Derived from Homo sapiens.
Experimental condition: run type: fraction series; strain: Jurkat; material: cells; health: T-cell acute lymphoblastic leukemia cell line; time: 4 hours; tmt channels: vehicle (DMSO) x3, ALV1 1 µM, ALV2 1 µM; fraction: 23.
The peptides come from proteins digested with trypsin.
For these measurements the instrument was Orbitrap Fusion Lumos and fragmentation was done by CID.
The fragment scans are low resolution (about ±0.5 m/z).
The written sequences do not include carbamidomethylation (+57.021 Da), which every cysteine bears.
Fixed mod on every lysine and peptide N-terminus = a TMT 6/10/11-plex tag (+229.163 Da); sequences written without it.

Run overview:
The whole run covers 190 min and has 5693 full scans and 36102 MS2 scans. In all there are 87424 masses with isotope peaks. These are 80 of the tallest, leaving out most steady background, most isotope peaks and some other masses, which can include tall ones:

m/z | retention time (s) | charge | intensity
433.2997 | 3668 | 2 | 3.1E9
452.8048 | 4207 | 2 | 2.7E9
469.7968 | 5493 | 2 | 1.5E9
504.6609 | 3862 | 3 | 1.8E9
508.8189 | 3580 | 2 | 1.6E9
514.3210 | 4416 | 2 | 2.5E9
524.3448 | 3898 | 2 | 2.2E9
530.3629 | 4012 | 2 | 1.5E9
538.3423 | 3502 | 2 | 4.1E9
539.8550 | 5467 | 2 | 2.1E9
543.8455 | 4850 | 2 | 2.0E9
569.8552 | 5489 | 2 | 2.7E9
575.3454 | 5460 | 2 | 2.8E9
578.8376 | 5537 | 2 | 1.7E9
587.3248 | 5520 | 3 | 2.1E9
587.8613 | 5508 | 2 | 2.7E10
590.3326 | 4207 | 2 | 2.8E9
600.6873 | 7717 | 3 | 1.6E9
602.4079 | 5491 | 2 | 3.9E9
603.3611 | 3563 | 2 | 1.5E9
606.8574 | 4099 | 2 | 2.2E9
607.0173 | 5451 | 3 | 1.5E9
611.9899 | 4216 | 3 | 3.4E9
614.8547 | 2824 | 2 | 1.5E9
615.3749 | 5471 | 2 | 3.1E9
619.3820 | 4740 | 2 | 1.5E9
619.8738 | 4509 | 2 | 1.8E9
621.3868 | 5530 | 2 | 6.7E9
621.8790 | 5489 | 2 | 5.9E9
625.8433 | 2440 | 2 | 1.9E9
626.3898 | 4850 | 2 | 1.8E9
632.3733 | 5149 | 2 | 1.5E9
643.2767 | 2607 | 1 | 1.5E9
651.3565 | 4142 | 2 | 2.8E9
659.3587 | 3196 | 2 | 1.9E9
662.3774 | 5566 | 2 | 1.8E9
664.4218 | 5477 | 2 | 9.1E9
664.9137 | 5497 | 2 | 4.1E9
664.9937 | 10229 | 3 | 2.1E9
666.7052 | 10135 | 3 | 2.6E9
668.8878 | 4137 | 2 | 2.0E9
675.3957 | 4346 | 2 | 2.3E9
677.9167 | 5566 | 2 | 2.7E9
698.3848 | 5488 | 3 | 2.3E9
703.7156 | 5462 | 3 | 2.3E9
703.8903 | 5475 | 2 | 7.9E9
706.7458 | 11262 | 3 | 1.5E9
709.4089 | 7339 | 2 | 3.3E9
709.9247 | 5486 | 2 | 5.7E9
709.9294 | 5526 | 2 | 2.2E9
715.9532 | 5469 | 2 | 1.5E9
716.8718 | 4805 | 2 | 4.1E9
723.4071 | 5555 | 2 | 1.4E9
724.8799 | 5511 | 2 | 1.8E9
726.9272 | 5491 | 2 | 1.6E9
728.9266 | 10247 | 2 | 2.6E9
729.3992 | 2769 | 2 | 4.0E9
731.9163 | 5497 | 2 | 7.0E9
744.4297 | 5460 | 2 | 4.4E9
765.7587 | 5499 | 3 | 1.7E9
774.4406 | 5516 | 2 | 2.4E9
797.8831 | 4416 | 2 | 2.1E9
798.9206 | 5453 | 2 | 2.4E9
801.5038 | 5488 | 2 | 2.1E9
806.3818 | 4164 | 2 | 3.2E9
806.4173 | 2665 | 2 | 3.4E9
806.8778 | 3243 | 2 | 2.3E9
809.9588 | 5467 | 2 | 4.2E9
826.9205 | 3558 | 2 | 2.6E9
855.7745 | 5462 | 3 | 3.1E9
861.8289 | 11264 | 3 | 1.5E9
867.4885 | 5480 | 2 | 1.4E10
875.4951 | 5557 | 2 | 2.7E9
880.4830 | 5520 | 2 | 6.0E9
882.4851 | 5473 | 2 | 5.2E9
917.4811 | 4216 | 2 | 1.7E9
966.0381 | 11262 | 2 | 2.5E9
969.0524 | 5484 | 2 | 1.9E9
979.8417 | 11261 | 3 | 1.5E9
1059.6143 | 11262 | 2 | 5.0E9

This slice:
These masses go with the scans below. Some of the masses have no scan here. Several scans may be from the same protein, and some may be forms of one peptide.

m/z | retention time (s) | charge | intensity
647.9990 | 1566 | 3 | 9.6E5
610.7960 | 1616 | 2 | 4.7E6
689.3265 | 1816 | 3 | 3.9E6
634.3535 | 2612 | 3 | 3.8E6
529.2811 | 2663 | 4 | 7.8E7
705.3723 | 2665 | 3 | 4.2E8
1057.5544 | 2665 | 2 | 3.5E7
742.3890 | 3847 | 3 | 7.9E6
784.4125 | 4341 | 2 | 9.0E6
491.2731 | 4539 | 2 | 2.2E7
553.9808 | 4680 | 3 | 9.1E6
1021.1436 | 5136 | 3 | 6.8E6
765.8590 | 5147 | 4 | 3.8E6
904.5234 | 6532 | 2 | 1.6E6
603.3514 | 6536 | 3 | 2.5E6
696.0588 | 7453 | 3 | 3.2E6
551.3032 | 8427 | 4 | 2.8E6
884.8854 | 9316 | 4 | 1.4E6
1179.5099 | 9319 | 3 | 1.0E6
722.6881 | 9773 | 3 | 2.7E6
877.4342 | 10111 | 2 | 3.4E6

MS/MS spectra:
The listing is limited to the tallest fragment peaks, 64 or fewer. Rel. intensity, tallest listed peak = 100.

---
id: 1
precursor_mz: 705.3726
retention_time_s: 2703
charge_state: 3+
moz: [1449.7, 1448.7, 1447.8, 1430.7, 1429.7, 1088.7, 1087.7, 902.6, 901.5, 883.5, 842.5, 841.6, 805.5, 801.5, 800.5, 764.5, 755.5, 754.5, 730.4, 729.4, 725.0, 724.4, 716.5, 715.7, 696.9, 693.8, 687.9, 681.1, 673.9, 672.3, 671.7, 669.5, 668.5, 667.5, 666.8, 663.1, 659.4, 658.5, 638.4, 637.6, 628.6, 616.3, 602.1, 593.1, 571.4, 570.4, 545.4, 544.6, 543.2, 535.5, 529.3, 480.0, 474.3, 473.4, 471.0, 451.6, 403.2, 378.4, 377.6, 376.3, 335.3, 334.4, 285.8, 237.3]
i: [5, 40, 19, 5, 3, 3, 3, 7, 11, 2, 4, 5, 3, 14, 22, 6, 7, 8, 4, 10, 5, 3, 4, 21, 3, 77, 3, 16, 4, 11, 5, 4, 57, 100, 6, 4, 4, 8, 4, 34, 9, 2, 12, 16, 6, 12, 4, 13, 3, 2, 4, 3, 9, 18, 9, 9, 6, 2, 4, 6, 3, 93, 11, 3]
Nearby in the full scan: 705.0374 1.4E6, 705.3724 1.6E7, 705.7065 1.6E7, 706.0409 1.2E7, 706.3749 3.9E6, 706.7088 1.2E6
Labelled peaks: y1 at 376.3; y2 at 473.4; y2²⁺ at 237.3; y3 at 570.4; y3²⁺ at 285.8; y4 at 667.5; y4²⁺ at 334.4; y5 at 754.5; y6 at 841.6; y12²⁺ at 693.8; b3 at 529.3; b4 at 658.5; b5 at 729.4; b6 at 800.5; b7 at 901.5; b7²⁺ at 451.6; b8²⁺ at 480.0; b9 at 1087.7; b9²⁺ at 544.6; b10²⁺ at 602.1; b11²⁺ at 637.6; b12²⁺ at 681.1; b13 at 1447.8; b13²⁺ at 724.4; b7-H2O at 883.5; b8-H2O²⁺ at 471.0; b9-H2O²⁺ at 535.5; b10-H2O²⁺ at 593.1; b11-H2O²⁺ at 628.6; b13-H2O at 1429.7; y3 isotope at 571.4; b4 isotope at 659.4; y4 isotope at 668.5; b5 isotope at 730.4; b6 isotope at 801.5; b7 isotope at 902.6; b9 isotope at 1088.7
Sequence: EVAEAATGEDASSPPPK (near certain)

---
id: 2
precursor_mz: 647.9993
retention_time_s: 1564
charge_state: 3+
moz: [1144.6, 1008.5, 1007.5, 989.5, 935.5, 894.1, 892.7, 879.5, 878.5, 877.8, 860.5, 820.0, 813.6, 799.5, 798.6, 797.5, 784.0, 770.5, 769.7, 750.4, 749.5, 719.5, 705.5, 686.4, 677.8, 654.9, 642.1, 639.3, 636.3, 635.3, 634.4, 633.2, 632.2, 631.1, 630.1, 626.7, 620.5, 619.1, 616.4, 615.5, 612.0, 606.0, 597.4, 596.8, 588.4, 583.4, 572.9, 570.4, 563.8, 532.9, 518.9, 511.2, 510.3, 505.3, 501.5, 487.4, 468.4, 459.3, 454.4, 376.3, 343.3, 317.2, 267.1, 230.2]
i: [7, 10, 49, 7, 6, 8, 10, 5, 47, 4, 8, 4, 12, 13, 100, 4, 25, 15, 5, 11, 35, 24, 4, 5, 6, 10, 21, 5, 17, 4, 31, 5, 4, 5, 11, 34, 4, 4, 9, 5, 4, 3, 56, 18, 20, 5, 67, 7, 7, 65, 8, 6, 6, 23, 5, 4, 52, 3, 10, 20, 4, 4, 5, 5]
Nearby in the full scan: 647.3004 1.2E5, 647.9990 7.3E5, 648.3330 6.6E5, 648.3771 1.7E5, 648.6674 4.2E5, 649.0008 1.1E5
Labelled peaks: y1 at 376.3; y2 at 505.3; y3 at 634.4; y4 at 749.5; y5 at 878.5; y6 at 1007.5; y7 at 1144.6; y7²⁺ at 572.9; y9²⁺ at 677.8; y12²⁺ at 813.6; b1 at 317.2; b4 at 588.4; b6 at 798.6; b7 at 935.5; b7²⁺ at 468.4; b8²⁺ at 532.9; b9²⁺ at 597.4; b10²⁺ at 654.9; b11²⁺ at 719.5; b12²⁺ at 784.0; y2-H2O at 487.4; y3-H2O at 616.4; y5-H2O at 860.5; y6-H2O at 989.5; y7-H2O²⁺ at 563.8; b4-H2O at 570.4; b7-H2O²⁺ at 459.3; a6 at 770.5; precursor-H2O³⁺ at 642.1; y3 isotope at 635.3; y4 isotope at 750.4; b6 isotope at 799.5; y5 isotope at 879.5; y6 isotope at 1008.5
Sequence: SPSSPIHEEDEEK (near certain)

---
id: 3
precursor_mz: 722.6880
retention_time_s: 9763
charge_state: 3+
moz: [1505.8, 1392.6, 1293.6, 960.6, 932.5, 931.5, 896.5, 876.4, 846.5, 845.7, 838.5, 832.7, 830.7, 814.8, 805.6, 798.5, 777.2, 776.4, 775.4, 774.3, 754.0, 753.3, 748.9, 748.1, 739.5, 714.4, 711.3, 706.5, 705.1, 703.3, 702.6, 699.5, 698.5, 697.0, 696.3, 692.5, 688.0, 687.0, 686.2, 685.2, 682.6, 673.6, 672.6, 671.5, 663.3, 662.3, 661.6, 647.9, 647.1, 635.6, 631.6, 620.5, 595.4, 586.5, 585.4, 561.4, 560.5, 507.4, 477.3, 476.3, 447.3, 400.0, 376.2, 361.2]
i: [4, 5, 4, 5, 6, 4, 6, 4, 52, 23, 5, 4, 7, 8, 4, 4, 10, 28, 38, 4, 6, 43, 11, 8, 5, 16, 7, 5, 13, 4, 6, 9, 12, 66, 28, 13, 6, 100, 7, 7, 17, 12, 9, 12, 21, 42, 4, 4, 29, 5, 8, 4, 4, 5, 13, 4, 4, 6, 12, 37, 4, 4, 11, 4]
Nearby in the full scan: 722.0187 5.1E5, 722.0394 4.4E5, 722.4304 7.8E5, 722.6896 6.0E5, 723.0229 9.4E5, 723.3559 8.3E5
Labelled peaks: y3 at 361.2; y4 at 476.3; y5 at 662.3; y6 at 775.4; y8 at 931.5; y11²⁺ at 661.6; b4 at 585.4; b5 at 698.5; b7 at 960.6; b10²⁺ at 647.1; b11²⁺ at 696.3; b12²⁺ at 753.3; b13²⁺ or b6 at 845.7; y4 isotope at 477.3; b4 isotope at 586.5; y5 isotope at 663.3
Sequence: AQGVLFDCDGVLWN(+0.98)GER (very likely)

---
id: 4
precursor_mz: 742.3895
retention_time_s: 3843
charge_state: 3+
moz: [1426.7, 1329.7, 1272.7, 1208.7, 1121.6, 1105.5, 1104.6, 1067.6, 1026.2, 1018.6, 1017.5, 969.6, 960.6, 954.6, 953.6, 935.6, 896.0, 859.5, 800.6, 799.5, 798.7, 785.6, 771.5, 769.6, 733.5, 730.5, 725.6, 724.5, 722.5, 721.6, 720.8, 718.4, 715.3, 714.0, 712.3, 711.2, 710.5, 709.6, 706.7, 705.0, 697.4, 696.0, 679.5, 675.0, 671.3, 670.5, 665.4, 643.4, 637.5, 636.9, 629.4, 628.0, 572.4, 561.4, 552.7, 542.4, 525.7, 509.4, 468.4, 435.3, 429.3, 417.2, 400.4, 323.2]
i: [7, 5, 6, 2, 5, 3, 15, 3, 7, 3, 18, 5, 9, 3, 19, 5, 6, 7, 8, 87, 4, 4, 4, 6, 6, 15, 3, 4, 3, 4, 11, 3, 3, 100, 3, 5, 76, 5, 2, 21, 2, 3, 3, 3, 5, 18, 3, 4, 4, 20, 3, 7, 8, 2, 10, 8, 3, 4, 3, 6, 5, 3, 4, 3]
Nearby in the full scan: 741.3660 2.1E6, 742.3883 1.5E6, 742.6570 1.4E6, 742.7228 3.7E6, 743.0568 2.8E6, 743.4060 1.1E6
Labelled peaks: y3 at 435.3; y4 at 572.4; y5 at 643.4; y6 at 730.5; y7 at 859.5; y8 at 960.6; y9 at 1017.5; y9²⁺ at 509.4; y10 at 1104.6; y12 at 1272.7; y12²⁺ at 636.9; y13 at 1329.7; y13²⁺ at 665.4; y14 at 1426.7; y14²⁺ at 714.0; b2 at 429.3; b3 at 542.4; b4 at 670.5; b5 at 799.5; b7 at 953.6; b9 at 1121.6; b9²⁺ at 561.4; b10 at 1208.7; b16²⁺ at 896.0; b17²⁺ at 969.6; b18²⁺ at 1026.2; y14-H2O²⁺ at 705.0; b7-H2O at 935.6; a5 at 771.5; y10²⁺ or b9-H2O²⁺ at 552.7; b5 isotope at 800.6; b7 isotope at 954.6; y9 isotope at 1018.6; y10 isotope at 1105.5
Sequence: AQLQEPGPASGTESAHFLR (near certain)

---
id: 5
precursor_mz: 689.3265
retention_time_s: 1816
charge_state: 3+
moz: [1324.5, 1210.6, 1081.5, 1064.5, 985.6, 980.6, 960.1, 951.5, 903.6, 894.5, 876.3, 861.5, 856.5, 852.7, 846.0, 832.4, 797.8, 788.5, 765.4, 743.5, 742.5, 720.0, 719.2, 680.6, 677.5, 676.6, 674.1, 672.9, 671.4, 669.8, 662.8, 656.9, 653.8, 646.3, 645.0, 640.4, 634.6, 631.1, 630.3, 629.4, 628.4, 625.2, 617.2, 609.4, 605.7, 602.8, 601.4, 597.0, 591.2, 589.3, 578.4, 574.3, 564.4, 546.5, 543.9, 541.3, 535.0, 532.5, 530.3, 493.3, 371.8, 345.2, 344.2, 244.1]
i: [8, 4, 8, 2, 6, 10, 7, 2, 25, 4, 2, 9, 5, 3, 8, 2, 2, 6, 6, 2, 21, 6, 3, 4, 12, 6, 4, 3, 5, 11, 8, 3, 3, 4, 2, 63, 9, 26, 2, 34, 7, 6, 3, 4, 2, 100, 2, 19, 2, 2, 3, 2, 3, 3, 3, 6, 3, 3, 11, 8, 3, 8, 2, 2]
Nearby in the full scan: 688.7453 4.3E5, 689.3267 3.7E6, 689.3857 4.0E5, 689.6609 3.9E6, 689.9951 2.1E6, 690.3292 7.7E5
Labelled peaks: y5 at 628.4; y6 at 765.4; y8 at 980.6; y9 at 1081.5; y9²⁺ at 541.3; y10 at 1210.6; y11 at 1324.5; y11²⁺ at 662.8; y15²⁺ at 861.5; b1 at 345.2; b3 at 530.3; b4 at 629.4; b5 at 742.5; b6 at 856.5; b7 at 985.6; b8²⁺ at 543.9; b12²⁺ at 788.5; b13²⁺ at 846.0; b14²⁺ at 903.6; b14³⁺ at 602.8; b15²⁺ at 960.1; b15³⁺ at 640.4; b9-H2O²⁺ at 578.4; b4 isotope at 630.3; b5 isotope at 743.5
Sequence: DGQVINETSQHHDDLE (near certain)

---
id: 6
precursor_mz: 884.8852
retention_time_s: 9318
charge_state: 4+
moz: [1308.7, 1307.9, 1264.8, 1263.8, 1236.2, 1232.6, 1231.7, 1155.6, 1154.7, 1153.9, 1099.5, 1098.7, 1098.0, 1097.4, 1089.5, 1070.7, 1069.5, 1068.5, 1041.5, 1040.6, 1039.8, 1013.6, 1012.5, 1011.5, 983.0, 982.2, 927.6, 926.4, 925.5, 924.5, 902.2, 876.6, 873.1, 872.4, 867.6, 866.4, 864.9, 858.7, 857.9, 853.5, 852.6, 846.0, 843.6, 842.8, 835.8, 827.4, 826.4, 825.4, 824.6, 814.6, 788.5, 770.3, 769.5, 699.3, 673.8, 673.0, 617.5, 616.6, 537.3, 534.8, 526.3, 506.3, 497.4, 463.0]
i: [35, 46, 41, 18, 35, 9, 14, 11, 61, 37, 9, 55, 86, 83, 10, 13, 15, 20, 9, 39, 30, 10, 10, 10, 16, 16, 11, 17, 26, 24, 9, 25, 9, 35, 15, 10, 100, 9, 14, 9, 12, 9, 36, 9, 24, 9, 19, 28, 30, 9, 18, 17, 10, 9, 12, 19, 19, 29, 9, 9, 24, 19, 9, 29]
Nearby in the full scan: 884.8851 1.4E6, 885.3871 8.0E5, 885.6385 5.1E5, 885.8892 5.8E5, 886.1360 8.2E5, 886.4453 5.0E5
Labelled peaks: y14²⁺ at 902.2; y15²⁺ at 982.2; y16²⁺ at 1039.8; y17²⁺ at 1097.4; y18²⁺ at 1153.9; y20²⁺ at 1263.8; b2 at 537.3; b5 at 924.5; b6 at 1011.5; b7 at 1068.5; b8 at 1231.7; b7 isotope at 1069.5; b8 isotope at 1232.6
Sequence: CFCQVSGYLDDCTCDVETIDRFNNYR (very likely)

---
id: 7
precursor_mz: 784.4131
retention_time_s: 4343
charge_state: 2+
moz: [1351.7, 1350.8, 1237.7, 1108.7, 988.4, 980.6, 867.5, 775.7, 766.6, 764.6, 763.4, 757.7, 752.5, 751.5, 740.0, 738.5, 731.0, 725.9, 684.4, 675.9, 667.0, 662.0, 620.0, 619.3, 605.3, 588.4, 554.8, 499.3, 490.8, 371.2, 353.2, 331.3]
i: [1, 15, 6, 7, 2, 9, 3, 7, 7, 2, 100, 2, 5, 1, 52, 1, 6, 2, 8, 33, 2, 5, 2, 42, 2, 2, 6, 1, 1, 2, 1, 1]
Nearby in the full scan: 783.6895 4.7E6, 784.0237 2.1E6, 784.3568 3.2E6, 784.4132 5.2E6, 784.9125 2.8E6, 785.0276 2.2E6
Labelled peaks: y3 at 331.3; b5 at 867.5; b6 at 980.6; b7 at 1108.7; b7²⁺ at 554.8; b8 at 1237.7; b8²⁺ at 619.3; b9 at 1350.8; b9²⁺ at 675.9; b10²⁺ at 740.0; y6-NH3 at 684.4; b10-H2O²⁺ at 731.0; precursor-H2O²⁺ at 775.7; b9 isotope at 1351.7
Sequence: LHEEEIQELQA (near certain)

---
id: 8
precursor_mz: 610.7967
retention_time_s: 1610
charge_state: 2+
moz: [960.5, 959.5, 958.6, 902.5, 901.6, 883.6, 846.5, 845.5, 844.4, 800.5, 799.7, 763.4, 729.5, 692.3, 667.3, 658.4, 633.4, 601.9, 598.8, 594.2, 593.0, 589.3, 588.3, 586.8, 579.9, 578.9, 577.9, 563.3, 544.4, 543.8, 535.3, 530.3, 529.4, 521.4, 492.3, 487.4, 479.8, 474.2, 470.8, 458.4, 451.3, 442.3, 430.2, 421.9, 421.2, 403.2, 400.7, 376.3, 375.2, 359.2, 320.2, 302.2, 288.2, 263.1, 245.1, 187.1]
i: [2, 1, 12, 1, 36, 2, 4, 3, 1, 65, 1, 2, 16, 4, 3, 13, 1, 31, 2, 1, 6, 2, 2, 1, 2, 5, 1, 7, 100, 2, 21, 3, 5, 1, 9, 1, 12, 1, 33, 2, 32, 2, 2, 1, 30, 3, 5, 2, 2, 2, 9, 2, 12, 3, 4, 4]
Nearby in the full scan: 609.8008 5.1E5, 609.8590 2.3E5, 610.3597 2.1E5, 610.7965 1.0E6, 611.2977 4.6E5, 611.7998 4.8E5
Against scan 1, the neutral mass is about 893.52 Da lighter. Recurring here: scan 1's b3, b4, b5, b6 and b7.
Labelled peaks: y2 at 263.1; y3 at 320.2; y4 at 421.2; y5 at 492.3; y6 at 563.3; y7 at 692.3; b1 at 359.2; b2 at 458.4; b3 at 529.4; b4 at 658.4; b5 at 729.5; b6 at 800.5; b7 at 901.6; b8 at 958.6; y2-H2O at 245.1; y4-H2O at 403.2; a2 at 430.2; precursor-H2O²⁺ at 601.9; b7 isotope at 902.5; b8 isotope at 959.5
Sequence: EVAEAATGED (near certain)

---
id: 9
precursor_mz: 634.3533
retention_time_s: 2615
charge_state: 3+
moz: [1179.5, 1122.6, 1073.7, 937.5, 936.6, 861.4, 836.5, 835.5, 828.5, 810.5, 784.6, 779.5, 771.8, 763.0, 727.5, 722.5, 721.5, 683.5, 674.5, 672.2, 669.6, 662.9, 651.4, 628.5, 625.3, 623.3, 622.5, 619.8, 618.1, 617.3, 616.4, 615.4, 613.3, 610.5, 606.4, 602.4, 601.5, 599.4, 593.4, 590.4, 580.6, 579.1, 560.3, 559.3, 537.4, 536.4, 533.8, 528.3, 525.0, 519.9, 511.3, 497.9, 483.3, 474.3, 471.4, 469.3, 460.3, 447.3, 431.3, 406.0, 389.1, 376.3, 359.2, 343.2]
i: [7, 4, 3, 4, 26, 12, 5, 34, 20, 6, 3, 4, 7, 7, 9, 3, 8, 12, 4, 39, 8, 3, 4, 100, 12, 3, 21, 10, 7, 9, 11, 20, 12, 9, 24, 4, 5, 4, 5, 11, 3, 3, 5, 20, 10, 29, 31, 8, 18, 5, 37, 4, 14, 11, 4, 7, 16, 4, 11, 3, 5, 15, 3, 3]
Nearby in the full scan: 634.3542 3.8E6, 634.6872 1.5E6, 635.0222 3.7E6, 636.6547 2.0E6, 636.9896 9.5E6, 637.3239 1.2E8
Labelled peaks: y3 at 359.2; y4 at 460.3; y5 at 559.3; y7 at 835.5; y8 at 936.6; y9 at 1073.7; b1 at 343.2; b2 at 471.4; b3 at 599.4; b4 at 727.5; b5 at 828.5; b6²⁺ at 483.3; b7²⁺ at 533.8; b8²⁺ at 615.4; b10²⁺ at 721.5; y9-H2O²⁺ at 528.3; b5-H2O at 810.5; b7-H2O²⁺ at 525.0; b8-H2O²⁺ at 606.4; b9-H2O²⁺ at 662.9; b9²⁺ or y6 at 672.2; precursor-H2O³⁺ at 628.5; y5 isotope at 560.3; y7 isotope at 836.5
Sequence: IQQQTHTYIVTPSR (near certain)

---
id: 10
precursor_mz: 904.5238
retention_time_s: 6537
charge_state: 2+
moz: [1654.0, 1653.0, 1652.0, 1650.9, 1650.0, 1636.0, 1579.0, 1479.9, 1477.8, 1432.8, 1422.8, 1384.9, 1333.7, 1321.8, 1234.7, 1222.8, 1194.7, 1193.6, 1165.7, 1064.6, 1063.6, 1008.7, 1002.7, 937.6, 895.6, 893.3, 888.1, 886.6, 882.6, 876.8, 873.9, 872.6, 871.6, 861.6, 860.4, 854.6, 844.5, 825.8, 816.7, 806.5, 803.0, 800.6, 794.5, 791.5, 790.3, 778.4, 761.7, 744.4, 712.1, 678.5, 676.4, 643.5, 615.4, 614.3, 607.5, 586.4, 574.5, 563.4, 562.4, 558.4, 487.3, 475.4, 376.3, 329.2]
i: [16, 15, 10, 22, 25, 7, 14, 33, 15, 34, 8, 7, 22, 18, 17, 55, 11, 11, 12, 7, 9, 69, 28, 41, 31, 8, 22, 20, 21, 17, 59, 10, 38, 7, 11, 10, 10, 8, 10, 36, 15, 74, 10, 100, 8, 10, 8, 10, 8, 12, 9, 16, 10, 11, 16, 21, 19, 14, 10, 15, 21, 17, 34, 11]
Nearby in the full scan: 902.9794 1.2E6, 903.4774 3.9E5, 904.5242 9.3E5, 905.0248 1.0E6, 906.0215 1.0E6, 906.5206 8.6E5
Labelled peaks: y1 at 376.3; y2 at 475.4; y3 at 574.5; y5 at 800.6; y6 at 871.6; y7 at 1002.7; y8 at 1165.7; y9 at 1222.8; y10 at 1321.8; y11 at 1422.8; y11²⁺ at 712.1; y12 at 1479.9; b1 at 329.2; b3 at 487.3; b4 at 586.4; b5 at 643.5; b6 at 806.5; b7 at 937.6; b8 at 1008.7; b10 at 1234.7; b11 at 1333.7; b12 at 1432.8; y6-NH3 at 854.6; a4 at 558.4; precursor-H2O²⁺ at 895.6; y6 isotope at 872.6
Sequence: VGTVGYMAPEVVK (near certain)

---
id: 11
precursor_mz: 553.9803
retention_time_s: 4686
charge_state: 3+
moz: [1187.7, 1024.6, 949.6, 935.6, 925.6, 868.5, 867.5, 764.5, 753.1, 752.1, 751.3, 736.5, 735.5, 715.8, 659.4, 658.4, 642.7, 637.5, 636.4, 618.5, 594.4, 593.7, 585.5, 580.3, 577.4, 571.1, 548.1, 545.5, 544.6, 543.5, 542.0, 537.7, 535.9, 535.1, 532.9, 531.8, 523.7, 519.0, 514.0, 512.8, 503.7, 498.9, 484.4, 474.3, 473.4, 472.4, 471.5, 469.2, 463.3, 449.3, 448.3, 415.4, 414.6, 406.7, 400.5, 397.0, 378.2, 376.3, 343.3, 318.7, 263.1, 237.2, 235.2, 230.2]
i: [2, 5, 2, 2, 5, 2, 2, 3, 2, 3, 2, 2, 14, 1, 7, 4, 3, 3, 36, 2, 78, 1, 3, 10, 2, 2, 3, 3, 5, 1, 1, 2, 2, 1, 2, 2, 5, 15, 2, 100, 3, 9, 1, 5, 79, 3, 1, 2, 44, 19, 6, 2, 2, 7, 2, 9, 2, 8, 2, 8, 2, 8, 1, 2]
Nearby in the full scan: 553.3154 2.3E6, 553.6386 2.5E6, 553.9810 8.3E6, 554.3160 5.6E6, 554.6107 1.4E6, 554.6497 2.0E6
Labelled peaks: y1 at 376.3; y2 at 473.4; y2²⁺ at 237.2; y3 at 636.4; y3²⁺ at 318.7; y4 at 735.5; b5²⁺ at 406.7; b6 at 925.6; b6²⁺ at 463.3; b7 at 1024.6; b7²⁺ at 512.8; b8 at 1187.7; b8²⁺ at 594.4; b8-H2O²⁺ at 585.5; y2 isotope at 474.3; y3 isotope at 637.5; y4 isotope at 736.5
Sequence: WHSDGIVYPK (near certain)

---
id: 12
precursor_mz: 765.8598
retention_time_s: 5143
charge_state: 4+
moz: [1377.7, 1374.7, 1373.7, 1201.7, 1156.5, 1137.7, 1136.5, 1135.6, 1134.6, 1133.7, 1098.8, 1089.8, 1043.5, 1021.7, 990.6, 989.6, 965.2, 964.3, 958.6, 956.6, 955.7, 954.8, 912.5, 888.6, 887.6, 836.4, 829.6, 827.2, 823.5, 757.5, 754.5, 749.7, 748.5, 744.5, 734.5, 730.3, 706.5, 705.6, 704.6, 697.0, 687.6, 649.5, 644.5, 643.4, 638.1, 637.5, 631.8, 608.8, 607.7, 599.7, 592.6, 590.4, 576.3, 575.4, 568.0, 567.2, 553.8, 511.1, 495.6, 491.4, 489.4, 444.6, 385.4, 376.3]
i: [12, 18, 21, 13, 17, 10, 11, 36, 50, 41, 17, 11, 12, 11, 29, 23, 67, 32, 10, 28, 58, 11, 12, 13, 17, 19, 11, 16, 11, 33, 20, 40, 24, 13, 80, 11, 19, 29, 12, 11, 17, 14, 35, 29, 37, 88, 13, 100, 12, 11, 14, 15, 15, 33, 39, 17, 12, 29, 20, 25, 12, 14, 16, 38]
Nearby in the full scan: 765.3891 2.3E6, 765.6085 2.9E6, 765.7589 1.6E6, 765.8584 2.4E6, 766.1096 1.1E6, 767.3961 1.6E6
Labelled peaks: y1 at 376.3; y2 at 491.4; y3 at 592.6; y4 at 649.5; y16²⁺ at 964.3; b3 at 575.4; b9 at 1133.7; b12²⁺ at 744.5; b11-NH3 at 1373.7; b3 isotope at 576.3; b11-NH3 isotope at 1374.7
Sequence: GQCPPPPGLPCPCTGVSDCSGGTDK selected as M+1 (very likely)

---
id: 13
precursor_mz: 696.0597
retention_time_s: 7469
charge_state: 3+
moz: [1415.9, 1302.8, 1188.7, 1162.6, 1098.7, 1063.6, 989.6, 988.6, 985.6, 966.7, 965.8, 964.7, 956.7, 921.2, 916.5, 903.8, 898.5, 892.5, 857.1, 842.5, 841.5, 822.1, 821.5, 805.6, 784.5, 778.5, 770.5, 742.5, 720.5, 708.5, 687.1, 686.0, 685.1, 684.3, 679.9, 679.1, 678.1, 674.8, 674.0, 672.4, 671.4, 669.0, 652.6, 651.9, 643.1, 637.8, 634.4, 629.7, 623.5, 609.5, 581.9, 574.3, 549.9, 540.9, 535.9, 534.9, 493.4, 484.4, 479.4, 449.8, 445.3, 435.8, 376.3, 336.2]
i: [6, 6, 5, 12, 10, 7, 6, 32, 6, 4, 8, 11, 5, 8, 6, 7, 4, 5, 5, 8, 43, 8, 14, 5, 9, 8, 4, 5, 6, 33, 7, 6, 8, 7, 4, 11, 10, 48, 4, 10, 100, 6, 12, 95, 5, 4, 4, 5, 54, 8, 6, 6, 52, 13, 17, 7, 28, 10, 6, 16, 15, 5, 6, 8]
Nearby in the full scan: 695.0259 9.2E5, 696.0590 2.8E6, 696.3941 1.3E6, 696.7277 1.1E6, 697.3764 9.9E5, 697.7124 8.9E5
Labelled peaks: y5 at 445.3; y6 at 574.3; y7 at 671.4; y7²⁺ at 336.2; y8 at 784.5; y9 at 841.5; y10 at 988.6; y12 at 1188.7; b5 at 770.5; b6 at 898.5; b6²⁺ at 449.8; b7 at 985.6; b7²⁺ at 493.4; b8 at 1098.7; b8²⁺ at 549.9; b9²⁺ at 623.5; b10 at 1302.8; b10²⁺ at 651.9; b11 at 1415.9; b11²⁺ at 708.5; b13²⁺ at 821.5; b14²⁺ at 857.1; b15²⁺ at 892.5; b16²⁺ at 921.2; b17²⁺ at 956.7; b7-H2O²⁺ at 484.4; b8-H2O²⁺ at 540.9; a5 at 742.5; y7 isotope at 672.4; y9 isotope at 842.5; y10 isotope at 989.6
Sequence: RPSSLQSLFGLPEAAGAR (near certain)

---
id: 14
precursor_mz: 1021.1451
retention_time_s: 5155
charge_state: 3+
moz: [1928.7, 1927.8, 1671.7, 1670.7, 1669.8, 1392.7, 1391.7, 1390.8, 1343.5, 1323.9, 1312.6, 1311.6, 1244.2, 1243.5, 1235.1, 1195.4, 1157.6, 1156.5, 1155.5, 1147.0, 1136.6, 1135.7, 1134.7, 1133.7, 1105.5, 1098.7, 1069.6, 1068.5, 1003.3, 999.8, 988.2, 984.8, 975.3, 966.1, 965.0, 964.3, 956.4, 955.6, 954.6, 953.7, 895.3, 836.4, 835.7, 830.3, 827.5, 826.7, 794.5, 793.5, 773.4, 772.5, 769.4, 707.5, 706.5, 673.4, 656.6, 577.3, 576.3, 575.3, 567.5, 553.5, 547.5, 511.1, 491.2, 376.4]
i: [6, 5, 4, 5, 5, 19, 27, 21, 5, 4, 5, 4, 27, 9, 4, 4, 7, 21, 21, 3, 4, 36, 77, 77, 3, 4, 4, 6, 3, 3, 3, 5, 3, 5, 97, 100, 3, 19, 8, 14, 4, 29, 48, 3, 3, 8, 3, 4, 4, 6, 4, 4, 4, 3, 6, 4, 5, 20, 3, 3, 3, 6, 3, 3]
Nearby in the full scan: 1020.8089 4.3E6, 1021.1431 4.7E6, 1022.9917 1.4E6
Labelled peaks: y1 at 376.4; y2 at 491.2; y5 at 706.5; y6 at 793.5; y8 at 1068.5; y9 at 1155.5; y11 at 1311.6; y14 at 1669.8; y14²⁺ at 835.7; y16²⁺ at 964.3; y22²⁺ at 1243.5; b3 at 575.3; b5 at 769.4; b9 at 1133.7; b11 at 1390.8; y16-NH3²⁺ at 955.6; b3 isotope at 576.3; y8 isotope at 1069.6; y14 isotope at 1670.7
Sequence: GQCPPPPGLPCPCTGVSDCSGGTDK selected as M+2 (near certain)

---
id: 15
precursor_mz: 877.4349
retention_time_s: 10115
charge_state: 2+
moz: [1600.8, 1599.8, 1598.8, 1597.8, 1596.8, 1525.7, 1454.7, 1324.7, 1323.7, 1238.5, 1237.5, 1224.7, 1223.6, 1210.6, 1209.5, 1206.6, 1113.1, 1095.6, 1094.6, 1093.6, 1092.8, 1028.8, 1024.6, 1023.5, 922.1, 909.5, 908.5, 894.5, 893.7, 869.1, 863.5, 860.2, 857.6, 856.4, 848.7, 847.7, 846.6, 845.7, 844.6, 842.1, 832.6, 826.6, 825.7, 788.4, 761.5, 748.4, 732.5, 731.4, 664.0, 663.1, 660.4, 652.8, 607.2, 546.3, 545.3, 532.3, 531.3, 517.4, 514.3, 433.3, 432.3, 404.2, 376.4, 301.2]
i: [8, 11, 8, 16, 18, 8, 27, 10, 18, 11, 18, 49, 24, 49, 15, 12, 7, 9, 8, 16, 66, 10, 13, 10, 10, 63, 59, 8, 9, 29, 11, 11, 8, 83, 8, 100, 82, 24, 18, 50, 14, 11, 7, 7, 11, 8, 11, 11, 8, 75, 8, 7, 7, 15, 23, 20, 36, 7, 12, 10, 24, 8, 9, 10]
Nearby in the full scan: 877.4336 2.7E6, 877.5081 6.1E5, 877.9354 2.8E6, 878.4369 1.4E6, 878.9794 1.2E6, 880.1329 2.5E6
Labelled peaks: y4 at 531.3; y5 at 660.4; y6 at 761.5; y7 at 908.5; y8 at 1023.5; y9 at 1209.5; b1 at 301.2; b2 at 432.3; b3 at 545.3; b4 at 731.4; b5 at 846.6; b8 at 1223.6; y4-NH3 at 514.3; y10-H2O²⁺ at 652.8; a2 at 404.2; a3 at 517.4
Sequence: AMIWDFTEPVCR (near certain)

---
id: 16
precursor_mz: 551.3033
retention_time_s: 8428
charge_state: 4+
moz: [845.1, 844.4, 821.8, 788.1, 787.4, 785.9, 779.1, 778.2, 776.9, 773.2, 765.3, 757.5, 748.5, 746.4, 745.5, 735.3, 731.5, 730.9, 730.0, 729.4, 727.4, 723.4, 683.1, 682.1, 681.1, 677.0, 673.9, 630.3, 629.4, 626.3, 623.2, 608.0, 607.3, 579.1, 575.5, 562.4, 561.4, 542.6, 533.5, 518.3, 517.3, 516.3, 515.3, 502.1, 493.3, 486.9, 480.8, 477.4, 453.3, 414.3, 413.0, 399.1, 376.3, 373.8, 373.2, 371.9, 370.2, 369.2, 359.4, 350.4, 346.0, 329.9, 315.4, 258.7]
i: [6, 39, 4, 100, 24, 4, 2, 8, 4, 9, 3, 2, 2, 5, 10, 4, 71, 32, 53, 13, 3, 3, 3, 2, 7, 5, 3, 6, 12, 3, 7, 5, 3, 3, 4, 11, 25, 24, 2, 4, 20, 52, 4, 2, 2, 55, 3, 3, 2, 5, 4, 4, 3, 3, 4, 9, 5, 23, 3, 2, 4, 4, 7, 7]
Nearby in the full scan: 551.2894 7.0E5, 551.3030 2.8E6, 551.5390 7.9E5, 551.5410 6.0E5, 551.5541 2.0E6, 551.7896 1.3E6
Labelled peaks: y3 at 369.2; y4 at 516.3; y5 at 629.4; y6²⁺ at 371.9; b3 at 575.5; b5 at 731.5; b12²⁺ at 787.4; b13²⁺ at 844.4; y3 isotope at 370.2; y4 isotope at 517.3; y5 isotope at 630.3
Sequence: TLMVGDRLETDILFGHR (near certain)

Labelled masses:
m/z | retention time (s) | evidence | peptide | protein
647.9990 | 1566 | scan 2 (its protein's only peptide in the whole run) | SPSSPIHEEDEEK | MGRN1 (rests on one peptide)
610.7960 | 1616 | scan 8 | EVAEAATGED | VAT1
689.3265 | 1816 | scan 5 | DGQVINETSQHHDDLE | VIM
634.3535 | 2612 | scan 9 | IQQQTHTYIVTPSR | MEX3C (or a close relative)
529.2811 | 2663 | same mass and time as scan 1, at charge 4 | EVAEAATGEDASSPPPK | VAT1
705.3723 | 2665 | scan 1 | EVAEAATGEDASSPPPK | VAT1
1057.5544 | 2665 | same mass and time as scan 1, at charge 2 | EVAEAATGEDASSPPPK | VAT1
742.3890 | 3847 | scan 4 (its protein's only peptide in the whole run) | AQLQEPGPASGTESAHFLR | ENKD1 (rests on one peptide)
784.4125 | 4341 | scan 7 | LHEEEIQELQA | VIM
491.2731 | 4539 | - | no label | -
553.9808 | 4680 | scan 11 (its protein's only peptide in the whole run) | WHSDGIVYPK | TRMT44 (rests on one peptide)
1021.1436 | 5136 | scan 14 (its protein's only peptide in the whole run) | GQCPPPPGLPCPCTGVSDCSGGTDK selected as M+2 | CD320 (rests on one peptide)
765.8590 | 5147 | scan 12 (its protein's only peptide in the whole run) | GQCPPPPGLPCPCTGVSDCSGGTDK selected as M+1 | CD320 (rests on one peptide)
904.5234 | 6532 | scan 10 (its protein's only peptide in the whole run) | VGTVGYMAPEVVK | GRK6 (rests on one peptide)
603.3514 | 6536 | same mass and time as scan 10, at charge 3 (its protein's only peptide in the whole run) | VGTVGYMAPEVVK | GRK6 (rests on one peptide)
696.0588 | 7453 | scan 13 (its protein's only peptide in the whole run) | RPSSLQSLFGLPEAAGAR | CUX1 (rests on one peptide)
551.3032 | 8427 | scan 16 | TLMVGDRLETDILFGHR | BARGIN (or a close relative)
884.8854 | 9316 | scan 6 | CFCQVSGYLDDCTCDVETIDRFNNYR | ERO1A
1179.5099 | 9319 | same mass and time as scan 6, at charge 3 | CFCQVSGYLDDCTCDVETIDRFNNYR | ERO1A
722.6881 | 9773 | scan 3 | AQGVLFDCDGVLWN(+0.98)GER | PDXP
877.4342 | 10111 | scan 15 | AMIWDFTEPVCR | IRF2BP2

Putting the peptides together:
- Scans 1 and 8: 2 peptides of Synaptic vesicle membrane protein VAT-1 homolog (VAT1, Q99536). These scans cover residues 6-22 of its 393 residues.
- Scans 5 and 7: 2 peptides of Vimentin (VIM, P08670). These scans cover residues 237-247 and 451-466 of its 466 residues.